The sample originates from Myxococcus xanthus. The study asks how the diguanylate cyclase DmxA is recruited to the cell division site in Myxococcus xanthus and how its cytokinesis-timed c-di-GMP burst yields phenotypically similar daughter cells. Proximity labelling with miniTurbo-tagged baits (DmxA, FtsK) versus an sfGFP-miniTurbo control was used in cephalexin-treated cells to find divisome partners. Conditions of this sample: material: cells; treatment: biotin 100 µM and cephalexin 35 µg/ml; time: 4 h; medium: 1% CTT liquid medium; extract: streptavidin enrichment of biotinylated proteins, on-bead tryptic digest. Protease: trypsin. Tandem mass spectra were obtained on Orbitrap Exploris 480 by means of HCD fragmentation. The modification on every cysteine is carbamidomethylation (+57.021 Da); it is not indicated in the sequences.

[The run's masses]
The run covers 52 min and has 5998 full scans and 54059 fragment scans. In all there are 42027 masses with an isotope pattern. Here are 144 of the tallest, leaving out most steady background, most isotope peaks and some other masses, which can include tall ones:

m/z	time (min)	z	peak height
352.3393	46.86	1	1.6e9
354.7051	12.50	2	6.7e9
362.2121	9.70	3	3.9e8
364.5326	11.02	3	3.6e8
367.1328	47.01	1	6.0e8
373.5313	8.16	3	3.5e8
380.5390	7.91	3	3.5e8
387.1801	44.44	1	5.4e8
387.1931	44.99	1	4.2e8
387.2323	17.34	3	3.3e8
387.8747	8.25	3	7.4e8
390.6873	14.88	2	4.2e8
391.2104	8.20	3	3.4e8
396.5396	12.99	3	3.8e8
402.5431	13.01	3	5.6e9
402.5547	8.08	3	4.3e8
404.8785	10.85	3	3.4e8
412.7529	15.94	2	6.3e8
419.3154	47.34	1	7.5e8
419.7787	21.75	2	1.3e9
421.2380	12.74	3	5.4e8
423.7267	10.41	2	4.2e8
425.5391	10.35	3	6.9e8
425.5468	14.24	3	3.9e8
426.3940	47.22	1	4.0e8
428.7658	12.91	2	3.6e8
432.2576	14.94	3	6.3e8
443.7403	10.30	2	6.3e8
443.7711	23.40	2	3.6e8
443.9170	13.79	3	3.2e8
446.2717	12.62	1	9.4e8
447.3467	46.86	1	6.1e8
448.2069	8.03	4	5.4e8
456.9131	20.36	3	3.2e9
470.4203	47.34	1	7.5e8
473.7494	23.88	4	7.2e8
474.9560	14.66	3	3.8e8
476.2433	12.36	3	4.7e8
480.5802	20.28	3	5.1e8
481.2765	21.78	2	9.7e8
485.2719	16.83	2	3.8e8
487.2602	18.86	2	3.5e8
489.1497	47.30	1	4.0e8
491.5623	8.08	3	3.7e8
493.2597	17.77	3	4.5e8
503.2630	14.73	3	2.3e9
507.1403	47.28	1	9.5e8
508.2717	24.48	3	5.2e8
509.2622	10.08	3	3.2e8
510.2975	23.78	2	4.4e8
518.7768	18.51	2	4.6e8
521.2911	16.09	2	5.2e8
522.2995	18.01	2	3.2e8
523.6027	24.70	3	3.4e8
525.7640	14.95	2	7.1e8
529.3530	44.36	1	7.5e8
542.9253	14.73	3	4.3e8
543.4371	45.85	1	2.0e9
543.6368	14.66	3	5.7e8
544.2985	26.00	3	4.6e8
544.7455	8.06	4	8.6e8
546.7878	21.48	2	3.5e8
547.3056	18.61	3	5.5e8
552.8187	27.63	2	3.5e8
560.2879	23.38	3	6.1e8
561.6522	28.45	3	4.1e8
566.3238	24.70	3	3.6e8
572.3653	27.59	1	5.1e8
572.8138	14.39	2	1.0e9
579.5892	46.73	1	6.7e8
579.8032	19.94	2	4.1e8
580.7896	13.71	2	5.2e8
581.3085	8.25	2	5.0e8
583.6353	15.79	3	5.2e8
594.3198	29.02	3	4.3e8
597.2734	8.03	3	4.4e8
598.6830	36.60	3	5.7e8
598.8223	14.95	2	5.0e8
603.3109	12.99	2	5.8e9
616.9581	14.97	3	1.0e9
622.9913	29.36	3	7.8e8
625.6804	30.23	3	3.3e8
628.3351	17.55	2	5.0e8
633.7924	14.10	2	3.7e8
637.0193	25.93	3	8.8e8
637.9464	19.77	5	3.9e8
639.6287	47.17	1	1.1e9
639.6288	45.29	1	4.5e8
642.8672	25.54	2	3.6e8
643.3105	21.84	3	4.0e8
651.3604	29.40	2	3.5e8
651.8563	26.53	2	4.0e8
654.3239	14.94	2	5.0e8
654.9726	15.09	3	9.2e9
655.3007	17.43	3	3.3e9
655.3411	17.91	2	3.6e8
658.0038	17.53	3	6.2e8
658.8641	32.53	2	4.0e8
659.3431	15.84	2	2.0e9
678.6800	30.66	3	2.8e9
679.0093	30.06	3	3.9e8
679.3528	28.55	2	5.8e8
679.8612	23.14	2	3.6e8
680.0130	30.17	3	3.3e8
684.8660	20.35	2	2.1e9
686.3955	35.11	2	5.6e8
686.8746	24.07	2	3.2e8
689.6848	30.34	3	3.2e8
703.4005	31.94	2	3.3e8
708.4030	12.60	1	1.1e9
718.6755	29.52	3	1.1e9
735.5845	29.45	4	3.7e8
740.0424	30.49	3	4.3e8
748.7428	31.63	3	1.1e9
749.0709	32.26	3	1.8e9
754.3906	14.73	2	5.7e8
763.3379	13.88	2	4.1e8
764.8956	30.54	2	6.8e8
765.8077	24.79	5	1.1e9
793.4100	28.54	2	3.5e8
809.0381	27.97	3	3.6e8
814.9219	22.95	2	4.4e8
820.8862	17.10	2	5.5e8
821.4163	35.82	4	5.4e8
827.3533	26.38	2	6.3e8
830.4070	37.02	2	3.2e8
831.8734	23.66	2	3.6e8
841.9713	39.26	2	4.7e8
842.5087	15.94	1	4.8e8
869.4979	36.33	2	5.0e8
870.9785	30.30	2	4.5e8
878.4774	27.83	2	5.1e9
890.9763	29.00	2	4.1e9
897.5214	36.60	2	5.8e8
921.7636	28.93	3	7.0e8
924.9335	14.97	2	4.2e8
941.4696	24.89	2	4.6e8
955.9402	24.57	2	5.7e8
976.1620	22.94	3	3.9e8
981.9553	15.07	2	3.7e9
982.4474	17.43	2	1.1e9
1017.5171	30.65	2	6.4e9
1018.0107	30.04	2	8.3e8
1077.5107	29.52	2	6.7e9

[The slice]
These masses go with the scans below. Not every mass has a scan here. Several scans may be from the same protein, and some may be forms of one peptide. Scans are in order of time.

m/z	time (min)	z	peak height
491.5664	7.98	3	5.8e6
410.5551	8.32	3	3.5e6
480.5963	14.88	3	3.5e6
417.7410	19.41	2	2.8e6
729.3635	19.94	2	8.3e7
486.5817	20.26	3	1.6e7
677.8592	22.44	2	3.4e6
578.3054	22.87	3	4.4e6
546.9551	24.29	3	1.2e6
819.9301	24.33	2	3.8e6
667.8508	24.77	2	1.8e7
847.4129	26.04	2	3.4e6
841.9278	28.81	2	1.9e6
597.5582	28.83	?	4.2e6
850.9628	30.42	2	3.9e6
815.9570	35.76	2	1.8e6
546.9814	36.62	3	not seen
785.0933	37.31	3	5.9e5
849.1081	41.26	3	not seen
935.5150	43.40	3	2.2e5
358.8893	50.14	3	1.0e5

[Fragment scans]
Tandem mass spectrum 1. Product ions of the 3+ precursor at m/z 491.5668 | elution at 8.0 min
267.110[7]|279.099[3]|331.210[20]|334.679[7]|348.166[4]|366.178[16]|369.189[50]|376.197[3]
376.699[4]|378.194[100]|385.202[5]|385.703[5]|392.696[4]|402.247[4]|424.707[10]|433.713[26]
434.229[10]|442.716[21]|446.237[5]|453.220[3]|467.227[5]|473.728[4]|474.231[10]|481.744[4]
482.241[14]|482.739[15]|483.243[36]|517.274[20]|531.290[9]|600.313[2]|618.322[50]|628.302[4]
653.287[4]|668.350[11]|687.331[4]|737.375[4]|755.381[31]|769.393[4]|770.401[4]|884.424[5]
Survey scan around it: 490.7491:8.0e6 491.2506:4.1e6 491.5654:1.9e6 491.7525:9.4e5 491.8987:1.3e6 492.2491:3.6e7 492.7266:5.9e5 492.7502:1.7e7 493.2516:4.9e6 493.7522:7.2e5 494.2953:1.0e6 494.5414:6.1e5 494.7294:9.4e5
Suggested sequence: TKEDAGSPPAGEGEK (60%)
Protein: Uncharacterized protein (MXAN_3189, Q1D7I3), if the peptide is right
Peaks accounted for:
687.331,y7
392.696,y8^2
Likely co-fragmented peptide: VEHTADGVR, charge 2, m/z 492.25; its peaks: y3 331.210, b3 366.178, y4 446.237, b4 467.227, y5 517.274, y6 618.322, b6 653.287, y7 755.381, y8 884.424

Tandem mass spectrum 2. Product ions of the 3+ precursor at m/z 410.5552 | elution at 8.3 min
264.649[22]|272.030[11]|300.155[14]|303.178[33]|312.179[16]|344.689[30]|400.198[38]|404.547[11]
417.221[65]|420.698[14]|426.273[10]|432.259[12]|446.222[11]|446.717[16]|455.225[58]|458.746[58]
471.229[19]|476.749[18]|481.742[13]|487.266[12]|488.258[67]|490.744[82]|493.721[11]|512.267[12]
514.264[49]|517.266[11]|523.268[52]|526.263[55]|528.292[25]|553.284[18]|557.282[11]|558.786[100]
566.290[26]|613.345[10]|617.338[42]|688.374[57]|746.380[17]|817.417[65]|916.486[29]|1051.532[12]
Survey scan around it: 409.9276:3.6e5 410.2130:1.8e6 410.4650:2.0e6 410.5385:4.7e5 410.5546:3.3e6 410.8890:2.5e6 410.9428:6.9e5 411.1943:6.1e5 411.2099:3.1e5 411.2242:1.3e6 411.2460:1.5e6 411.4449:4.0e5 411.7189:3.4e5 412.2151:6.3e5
Suggested sequence: IAEVEAGQKER (99%)
Protein: Probable ATP-binding protein YbiT (MXAN_3339, Q1D735)
Peaks accounted for:
432.259,y3
617.338,y5
688.374,y6
344.689,y6^2
817.417,y7
916.486,y8
458.746,y8^2
523.268,y9^2
558.786,y10^2
514.264,y9-H2O^2
404.547,prec-H2O^3
300.155,AEV internal

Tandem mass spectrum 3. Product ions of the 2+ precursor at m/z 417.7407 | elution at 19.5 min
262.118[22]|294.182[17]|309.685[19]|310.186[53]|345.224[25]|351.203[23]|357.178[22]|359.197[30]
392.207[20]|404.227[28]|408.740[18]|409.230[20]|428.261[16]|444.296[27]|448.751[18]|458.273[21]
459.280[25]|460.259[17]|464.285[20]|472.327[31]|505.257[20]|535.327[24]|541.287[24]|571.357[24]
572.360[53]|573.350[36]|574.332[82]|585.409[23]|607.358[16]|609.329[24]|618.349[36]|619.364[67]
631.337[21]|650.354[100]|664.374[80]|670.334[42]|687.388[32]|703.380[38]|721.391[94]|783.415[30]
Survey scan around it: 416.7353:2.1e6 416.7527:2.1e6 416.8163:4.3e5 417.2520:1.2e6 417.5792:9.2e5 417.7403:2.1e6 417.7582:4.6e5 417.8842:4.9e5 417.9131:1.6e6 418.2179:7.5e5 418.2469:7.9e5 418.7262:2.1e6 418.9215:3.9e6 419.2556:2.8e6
Suggested sequence: LADALGFK (99%)
Protein: Photosynthetic protein synthase I (BHS09_30445, A0AAE6G4T3)
Peaks accounted for:
294.182,y2
351.203,y3
464.285,y4
535.327,y5
650.354,y6
721.391,y7
703.380,y7-H2O
408.740,prec-H2O^2
409.230,prec-NH3^2
357.178,DALG internal

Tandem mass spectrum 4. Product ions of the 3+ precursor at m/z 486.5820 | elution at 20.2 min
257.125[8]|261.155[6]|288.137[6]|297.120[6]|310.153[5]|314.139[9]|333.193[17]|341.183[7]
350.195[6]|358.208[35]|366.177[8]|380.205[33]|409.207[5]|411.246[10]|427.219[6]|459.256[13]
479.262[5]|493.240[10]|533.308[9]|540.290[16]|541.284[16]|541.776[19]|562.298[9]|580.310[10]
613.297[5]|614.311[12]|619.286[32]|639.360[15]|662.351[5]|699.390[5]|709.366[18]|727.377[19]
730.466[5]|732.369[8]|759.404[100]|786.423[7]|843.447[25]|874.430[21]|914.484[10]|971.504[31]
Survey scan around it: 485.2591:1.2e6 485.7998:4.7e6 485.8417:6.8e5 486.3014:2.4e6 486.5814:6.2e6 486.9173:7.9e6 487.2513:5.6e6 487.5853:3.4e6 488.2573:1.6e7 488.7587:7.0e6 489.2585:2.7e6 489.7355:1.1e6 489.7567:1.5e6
Suggested sequence: VMGAQGAGFVEHVR (99%)
Protein: Uncharacterized protein (MXAN_3189, Q1D7I3)
Peaks accounted for:
411.246,y3
540.290,y4
639.360,y5
786.423,y6
843.447,y7
914.484,y8
971.504,y9
614.311,y12^2
288.137,b3
541.284,y10-H2O^2
541.776,y10-NH3^2
257.125,GAQ internal
Likely co-fragmented peptide: VEHLTFICTPNK, charge 3, m/z 486.92; its peaks: y2 261.155, y3 358.208, b3 366.177, y4 459.256, b4 479.262, b5 580.310, y5 619.286, b6 727.377, y6 732.369

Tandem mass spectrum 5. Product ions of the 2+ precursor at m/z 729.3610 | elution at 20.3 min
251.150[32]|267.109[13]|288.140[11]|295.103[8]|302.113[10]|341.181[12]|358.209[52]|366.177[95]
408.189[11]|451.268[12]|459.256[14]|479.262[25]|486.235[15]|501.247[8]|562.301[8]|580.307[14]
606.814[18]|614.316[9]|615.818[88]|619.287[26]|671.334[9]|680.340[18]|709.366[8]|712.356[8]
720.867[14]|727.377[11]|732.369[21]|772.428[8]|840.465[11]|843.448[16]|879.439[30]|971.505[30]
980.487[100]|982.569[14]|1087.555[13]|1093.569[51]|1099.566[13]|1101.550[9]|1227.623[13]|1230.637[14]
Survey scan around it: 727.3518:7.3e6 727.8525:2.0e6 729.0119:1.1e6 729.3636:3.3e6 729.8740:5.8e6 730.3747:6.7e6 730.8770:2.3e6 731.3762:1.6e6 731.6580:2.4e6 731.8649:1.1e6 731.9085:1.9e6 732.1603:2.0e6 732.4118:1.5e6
Same neutral mass as scan 4, at another charge and at about the same time. Shared peaks include that scan's b3, y7, y9 and y12^2.
Suggested sequence: VMGAQGAGFVEHVR (70%)
Protein: Uncharacterized protein (MXAN_3189, Q1D7I3), if the peptide is right
Peaks accounted for:
843.448,y7
971.505,y9
1099.566,y10
1227.623,y12
614.316,y12^2
288.140,b3

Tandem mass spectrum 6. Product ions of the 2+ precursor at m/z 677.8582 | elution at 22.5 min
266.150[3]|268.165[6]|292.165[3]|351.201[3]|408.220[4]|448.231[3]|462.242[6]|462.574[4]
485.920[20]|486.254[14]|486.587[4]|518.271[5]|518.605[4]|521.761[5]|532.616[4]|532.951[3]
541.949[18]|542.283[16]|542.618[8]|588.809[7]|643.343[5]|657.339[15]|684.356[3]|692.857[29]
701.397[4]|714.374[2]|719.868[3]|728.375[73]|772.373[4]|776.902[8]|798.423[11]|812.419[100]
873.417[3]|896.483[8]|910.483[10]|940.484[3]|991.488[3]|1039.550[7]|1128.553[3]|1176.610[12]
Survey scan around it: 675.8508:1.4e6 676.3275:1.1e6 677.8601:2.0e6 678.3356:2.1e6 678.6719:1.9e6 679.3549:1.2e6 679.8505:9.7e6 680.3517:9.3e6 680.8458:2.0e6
Suggested sequence: LPATVTPWDQAR (60%)
Protein: Homoserine O-acetyltransferase (metXA, Q1CZY4), if the peptide is right
Peaks accounted for:
772.373,y6
873.417,y7

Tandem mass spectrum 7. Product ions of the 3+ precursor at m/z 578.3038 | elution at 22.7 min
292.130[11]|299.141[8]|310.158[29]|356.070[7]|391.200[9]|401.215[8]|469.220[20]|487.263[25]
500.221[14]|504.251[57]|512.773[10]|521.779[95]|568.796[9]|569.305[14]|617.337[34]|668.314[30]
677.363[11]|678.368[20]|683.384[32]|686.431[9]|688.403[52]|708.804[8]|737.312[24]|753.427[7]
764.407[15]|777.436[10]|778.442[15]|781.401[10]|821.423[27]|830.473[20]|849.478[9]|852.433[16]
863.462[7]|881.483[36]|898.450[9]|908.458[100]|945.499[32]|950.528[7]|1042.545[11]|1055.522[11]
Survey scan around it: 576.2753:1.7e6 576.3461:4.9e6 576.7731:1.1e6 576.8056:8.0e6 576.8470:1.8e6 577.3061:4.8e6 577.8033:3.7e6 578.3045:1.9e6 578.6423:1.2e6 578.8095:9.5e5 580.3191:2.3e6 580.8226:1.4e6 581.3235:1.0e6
Suggested sequence: HSGAFPALAPTPVPGASR (85%)
Protein: Response regulator/GGDEF domain protein (MXAN_5340, Q1D1I3)
Peaks accounted for:
487.263,y5
683.384,y7
881.483,y9
500.221,b5
299.141,b6^2
668.314,b7
781.401,b8
391.200,b8^2
852.433,b9
569.305,y6-NH3
863.462,y9-H2O

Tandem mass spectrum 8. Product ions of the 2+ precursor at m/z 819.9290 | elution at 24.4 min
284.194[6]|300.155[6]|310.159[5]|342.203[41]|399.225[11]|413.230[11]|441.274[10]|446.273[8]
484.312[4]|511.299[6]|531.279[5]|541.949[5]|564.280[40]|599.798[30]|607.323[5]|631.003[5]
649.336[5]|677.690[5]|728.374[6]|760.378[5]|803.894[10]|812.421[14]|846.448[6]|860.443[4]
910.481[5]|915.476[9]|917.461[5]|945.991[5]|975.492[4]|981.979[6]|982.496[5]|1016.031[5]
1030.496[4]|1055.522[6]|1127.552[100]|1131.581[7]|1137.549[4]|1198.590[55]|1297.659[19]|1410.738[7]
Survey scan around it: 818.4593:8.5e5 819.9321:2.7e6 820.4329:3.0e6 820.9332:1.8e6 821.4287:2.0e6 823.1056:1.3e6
Suggested sequence: VEIVAPDK[Biotin]DGTLR (85%)
Protein: DUF2378 family protein (MXAN_0658, Q1DEJ7)
Peaks accounted for:
446.273,y4
915.476,y6
1030.496,y7
1127.552,y8
564.280,y8^2
1198.590,y9
599.798,y9^2
1297.659,y10
649.336,y10^2
1410.738,y11
342.203,b3
441.274,b4

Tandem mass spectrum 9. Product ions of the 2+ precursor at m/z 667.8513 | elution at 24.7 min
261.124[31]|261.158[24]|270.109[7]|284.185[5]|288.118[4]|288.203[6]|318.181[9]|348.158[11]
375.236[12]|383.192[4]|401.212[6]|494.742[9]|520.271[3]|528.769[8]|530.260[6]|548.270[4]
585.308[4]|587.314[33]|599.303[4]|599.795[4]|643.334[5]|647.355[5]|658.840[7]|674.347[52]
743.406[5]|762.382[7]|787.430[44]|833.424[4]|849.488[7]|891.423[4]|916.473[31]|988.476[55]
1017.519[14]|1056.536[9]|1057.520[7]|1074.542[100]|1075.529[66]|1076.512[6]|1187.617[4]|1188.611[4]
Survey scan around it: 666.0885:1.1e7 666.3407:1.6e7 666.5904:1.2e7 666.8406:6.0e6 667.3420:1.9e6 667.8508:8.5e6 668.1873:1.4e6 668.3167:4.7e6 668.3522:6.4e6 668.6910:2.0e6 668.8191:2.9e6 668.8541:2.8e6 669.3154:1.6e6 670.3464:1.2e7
Suggested sequence: FLGTELSPDSIR (99%)
Protein: Uncharacterized protein (MXAN_3189, Q1D7I3)
Peaks accounted for:
288.203,y2
375.236,y3
587.314,y5
674.347,y6
787.430,y7
916.473,y8
1017.519,y9
1074.542,y10
1187.617,y11
261.158,b2
318.181,b3
548.270,b5
1056.536,y10-H2O
1057.520,y10-NH3
528.769,y10-H2O^2
585.308,y11-H2O^2
530.260,b5-H2O
658.840,prec-H2O^2
270.109,GTE-H2O internal
288.118,GTE internal
1188.611,y11 13C
Likely co-fragmented peptide: M[Oxidation]LSPEDMVELR, charge 2, m/z 668.32; its peaks: b2 261.124, b3 348.158, y5 647.355, y6 762.382, y7 891.423, y8 988.476

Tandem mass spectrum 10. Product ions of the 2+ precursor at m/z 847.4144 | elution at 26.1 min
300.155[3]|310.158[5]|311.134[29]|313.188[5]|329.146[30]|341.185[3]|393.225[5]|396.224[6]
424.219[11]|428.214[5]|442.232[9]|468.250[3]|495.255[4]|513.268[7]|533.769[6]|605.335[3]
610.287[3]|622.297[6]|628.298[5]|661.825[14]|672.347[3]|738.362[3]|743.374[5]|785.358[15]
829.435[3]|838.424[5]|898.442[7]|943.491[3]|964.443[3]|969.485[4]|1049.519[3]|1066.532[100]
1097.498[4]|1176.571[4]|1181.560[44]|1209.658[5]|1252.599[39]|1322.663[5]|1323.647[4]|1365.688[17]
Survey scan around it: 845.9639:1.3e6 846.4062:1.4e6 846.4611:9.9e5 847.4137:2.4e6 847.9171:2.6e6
Suggested sequence: EAQLADPALYNDFAR (99%)
Protein: Probable ATP-binding protein YbiT (MXAN_3339, Q1D735)
Peaks accounted for:
393.225,y3
622.297,y5
785.358,y6
898.442,y7
969.485,y8
1066.532,y9
533.769,y9^2
1181.560,y10
1252.599,y11
1365.688,y12
329.146,b3
442.232,b4
513.268,b5
628.298,b6
738.362,y13-H2O^2
311.134,b3-H2O
424.219,b4-H2O
495.255,b5-H2O
610.287,b6-H2O
300.155,LAD internal
313.188,AQL internal
428.214,QLAD internal

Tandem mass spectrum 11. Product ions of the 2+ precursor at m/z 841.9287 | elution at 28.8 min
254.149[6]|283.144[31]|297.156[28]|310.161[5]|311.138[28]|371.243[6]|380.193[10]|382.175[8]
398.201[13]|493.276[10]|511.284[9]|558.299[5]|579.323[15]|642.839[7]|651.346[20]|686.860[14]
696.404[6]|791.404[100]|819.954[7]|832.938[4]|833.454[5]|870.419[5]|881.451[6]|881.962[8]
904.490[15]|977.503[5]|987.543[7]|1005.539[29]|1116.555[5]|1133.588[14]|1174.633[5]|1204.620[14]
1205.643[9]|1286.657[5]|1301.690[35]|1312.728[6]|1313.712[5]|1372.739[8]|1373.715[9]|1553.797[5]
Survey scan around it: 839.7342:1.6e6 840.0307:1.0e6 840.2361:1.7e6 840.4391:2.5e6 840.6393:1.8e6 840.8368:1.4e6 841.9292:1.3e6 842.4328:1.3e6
Suggested sequence: FYAPAQTIPDYLAGR (99%)
Protein: FAD-dependent oxidoreductase (BHS09_13525, A0AAE6FYY7)
Peaks accounted for:
579.323,y5
791.404,y7
904.490,y8
1005.539,y9
1133.588,y10
1204.620,y11
1301.690,y12
651.346,y12^2
1372.739,y13
686.860,y13^2
311.138,b2
382.175,b3
987.543,y9-H2O
1116.555,y10-NH3
558.299,y10-H2O^2
642.839,y12-NH3^2
283.144,a2
832.938,prec-H2O^2
297.156,PAQ internal
398.201,PAQT internal
511.284,PAQTI internal

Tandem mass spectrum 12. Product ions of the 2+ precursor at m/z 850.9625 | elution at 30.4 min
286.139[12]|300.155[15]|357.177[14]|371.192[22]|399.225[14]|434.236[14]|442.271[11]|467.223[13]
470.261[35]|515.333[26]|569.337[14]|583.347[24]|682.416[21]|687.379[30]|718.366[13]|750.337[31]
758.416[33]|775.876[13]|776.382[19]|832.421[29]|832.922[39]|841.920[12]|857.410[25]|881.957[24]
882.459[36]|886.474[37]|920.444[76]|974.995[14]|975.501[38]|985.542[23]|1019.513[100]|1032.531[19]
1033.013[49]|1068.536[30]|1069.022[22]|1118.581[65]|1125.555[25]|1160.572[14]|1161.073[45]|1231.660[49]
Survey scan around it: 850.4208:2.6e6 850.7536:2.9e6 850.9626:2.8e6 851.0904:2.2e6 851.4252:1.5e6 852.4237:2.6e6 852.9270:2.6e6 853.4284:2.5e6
Suggested sequence: ALADVLVVAVNSDASTR (90%)
Protein: ADP-heptose synthase (BHS09_23320, A0AAE6G2E2)
Peaks accounted for:
434.236,y4
750.337,y7
920.444,y9
1019.513,y10
1118.581,y11
1231.660,y12
371.192,b4
470.261,b5
583.347,b6
682.416,b7
286.139,ADV internal
300.155,LAD internal
399.225,LADV internal

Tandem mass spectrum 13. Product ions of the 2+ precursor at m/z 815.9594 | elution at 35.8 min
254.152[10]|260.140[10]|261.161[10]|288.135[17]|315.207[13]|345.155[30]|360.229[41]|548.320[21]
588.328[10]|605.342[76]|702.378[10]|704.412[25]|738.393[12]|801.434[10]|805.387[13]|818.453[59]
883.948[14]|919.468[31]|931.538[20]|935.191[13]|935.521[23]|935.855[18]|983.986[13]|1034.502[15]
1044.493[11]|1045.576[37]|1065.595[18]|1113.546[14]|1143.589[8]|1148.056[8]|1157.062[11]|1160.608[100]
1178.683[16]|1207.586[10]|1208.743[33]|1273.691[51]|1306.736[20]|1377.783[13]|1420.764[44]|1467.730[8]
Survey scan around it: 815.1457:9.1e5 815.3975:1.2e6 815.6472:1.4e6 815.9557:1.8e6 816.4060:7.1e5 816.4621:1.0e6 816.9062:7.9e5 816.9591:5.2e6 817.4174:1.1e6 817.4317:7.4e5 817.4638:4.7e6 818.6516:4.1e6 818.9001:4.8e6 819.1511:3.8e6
Suggested sequence: GPVAGALSQVSFGSLLK (90%)
Protein: Response regulator/GGDEF domain protein (MXAN_5340, Q1D1I3)
Peaks accounted for:
1065.595,y10
1178.683,y11
1306.736,y13
1377.783,y14
254.152,b3
548.320,b7-H2O

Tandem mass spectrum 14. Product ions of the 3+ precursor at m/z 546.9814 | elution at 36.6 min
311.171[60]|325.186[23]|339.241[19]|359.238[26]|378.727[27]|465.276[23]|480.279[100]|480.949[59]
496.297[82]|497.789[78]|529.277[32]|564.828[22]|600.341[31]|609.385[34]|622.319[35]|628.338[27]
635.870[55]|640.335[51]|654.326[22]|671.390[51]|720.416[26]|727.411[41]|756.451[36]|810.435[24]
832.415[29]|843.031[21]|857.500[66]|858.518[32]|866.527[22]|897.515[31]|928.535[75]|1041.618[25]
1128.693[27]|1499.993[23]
Suggested sequence: SIPAAASLATFIHLAR (99%)
Protein: diguanylate cyclase (MXAN_3705, Q1D632)
Peaks accounted for:
359.238,y3
496.297,y4
609.385,y5
756.451,y6
378.727,y6^2
857.500,y7
928.535,y8
1041.618,y9
564.828,y10^2
600.341,y11^2
635.870,y12^2
671.390,y13^2
480.279,y14^3
311.171,PAAA internal

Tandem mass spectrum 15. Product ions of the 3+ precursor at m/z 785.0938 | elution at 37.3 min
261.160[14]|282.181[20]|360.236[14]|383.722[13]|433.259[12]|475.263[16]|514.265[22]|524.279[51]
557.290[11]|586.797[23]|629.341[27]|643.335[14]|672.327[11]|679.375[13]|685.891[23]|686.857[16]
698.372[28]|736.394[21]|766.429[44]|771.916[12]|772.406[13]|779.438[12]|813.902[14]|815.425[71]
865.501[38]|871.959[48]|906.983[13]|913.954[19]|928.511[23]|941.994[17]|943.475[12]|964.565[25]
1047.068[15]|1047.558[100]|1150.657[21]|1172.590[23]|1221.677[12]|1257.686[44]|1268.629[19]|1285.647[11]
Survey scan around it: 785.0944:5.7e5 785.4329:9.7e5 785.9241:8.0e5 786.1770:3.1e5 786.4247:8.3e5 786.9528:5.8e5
Suggested sequence: LFPIATTESATAWVVGLNHVAR (90%)
Protein: Homoserine O-acetyltransferase (metXA, Q1CZY4)
Peaks accounted for:
766.429,y7
383.722,y7^2
865.501,y8
433.259,y8^2
964.565,y9
1150.657,y10
1221.677,y11
941.994,y18^2
1047.068,y20^2
698.372,y20^3
261.160,b2
282.181,PIA internal

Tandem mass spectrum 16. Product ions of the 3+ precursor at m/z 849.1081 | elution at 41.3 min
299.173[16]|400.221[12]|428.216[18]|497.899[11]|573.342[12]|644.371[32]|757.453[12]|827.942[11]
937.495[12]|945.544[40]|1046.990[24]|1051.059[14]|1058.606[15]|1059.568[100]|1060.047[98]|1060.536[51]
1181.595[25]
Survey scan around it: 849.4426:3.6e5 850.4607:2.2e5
Suggested sequence: LANEPFSDQDEKLLSTIAGEVLR (90%)
Protein: diguanylate cyclase (MXAN_3705, Q1D632)
Peaks accounted for:
573.342,y5
644.371,y6
757.453,y7
945.544,y9
1058.606,y10
937.495,y17^2
1059.568,y19^2
299.173,b3
428.216,b4
827.942,y15-NH3^2
1051.059,y19-NH3^2
400.221,a4

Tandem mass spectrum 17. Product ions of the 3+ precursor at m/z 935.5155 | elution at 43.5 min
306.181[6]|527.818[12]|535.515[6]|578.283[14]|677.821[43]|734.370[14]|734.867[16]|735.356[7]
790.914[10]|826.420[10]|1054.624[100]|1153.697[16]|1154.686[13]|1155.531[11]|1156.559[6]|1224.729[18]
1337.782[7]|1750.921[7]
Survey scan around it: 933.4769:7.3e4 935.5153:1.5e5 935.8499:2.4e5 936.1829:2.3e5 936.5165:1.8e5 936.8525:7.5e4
Suggested sequence: GVTHYEGSGPAVQALLAVPILEASGLVR (60%)
Protein: diguanylate cyclase (MXAN_3705, Q1D632), if the peptide is right
Peaks accounted for:
1054.624,y10
527.818,y10^2
1153.697,y11
1224.729,y12
1155.531,b12
578.283,b12^2
677.821,b14^2
734.370,b15^2
790.914,b16^2
826.420,b17^2
1750.921,b18
734.867,b15^2 13C

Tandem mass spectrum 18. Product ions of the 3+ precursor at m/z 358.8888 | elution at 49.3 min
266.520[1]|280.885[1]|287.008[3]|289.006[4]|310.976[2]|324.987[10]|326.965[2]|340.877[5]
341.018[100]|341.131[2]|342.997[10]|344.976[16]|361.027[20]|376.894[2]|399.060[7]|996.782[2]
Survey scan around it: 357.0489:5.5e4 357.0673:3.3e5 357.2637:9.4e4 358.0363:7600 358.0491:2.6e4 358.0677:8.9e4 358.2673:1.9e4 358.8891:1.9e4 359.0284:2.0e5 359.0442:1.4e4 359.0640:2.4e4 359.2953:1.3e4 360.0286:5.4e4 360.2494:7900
Suggested sequence: unidentified

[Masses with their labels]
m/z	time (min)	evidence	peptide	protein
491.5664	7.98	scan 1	TKEDAGSPPAGEGEK (uncertain)	Uncharacterized protein (Q1D7I3), if the peptide is right
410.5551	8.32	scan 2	IAEVEAGQKER	Probable ATP-binding protein YbiT (Q1D735)
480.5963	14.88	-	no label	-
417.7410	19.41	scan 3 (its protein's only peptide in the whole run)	LADALGFK	Photosynthetic protein synthase I (A0AAE6G4T3) (rests on one peptide)
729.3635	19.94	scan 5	VMGAQGAGFVEHVR (uncertain)	Uncharacterized protein (Q1D7I3), if the peptide is right
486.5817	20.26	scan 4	VMGAQGAGFVEHVR	Uncharacterized protein (Q1D7I3)
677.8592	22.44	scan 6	LPATVTPWDQAR (uncertain)	metXA, if the peptide is right
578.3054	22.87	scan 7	HSGAFPALAPTPVPGASR	Response regulator/GGDEF domain protein (Q1D1I3)
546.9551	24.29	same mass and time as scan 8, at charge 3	VEIVAPDK[Biotin]DGTLR	DUF2378 family protein (Q1DEJ7)
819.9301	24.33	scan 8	VEIVAPDK[Biotin]DGTLR	DUF2378 family protein (Q1DEJ7)
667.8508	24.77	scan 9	FLGTELSPDSIR	Uncharacterized protein (Q1D7I3)
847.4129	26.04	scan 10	EAQLADPALYNDFAR	Probable ATP-binding protein YbiT (Q1D735)
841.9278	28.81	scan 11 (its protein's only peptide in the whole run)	FYAPAQTIPDYLAGR	FAD-dependent oxidoreductase (A0AAE6FYY7) (rests on one peptide)
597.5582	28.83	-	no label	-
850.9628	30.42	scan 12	ALADVLVVAVNSDASTR	ADP-heptose synthase (A0AAE6G2E2)
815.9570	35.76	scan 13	GPVAGALSQVSFGSLLK	Response regulator/GGDEF domain protein (Q1D1I3)
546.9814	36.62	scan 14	SIPAAASLATFIHLAR	diguanylate cyclase (Q1D632)
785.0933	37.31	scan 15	LFPIATTESATAWVVGLNHVAR	metXA
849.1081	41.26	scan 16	LANEPFSDQDEKLLSTIAGEVLR	diguanylate cyclase (Q1D632)
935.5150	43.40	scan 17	GVTHYEGSGPAVQALLAVPILEASGLVR (uncertain)	diguanylate cyclase (Q1D632), if the peptide is right
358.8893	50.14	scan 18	no label	-

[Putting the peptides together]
- Scans 2 and 10: 2 peptides of Probable ATP-binding protein YbiT (MXAN_3339, Q1D735). These scans cover residues 595-620 of its 657 residues.
- Scans 4 and 9: 2 peptides of Uncharacterized protein (MXAN_3189, Q1D7I3). These scans cover residues 30-43 and 49-60 of its 101 residues. Scans 1 and 5 may belong here too.
- Scans 7 and 13: 2 peptides of Response regulator/GGDEF domain protein (MXAN_5340, Q1D1I3). These scans cover residues 351-368 and 503-519 of its 546 residues.
- Scans 14 and 16: 2 peptides of diguanylate cyclase (MXAN_3705, Q1D632). These scans cover residues 8-23 and 323-345 of its 710 residues. Scan 17 may belong here too.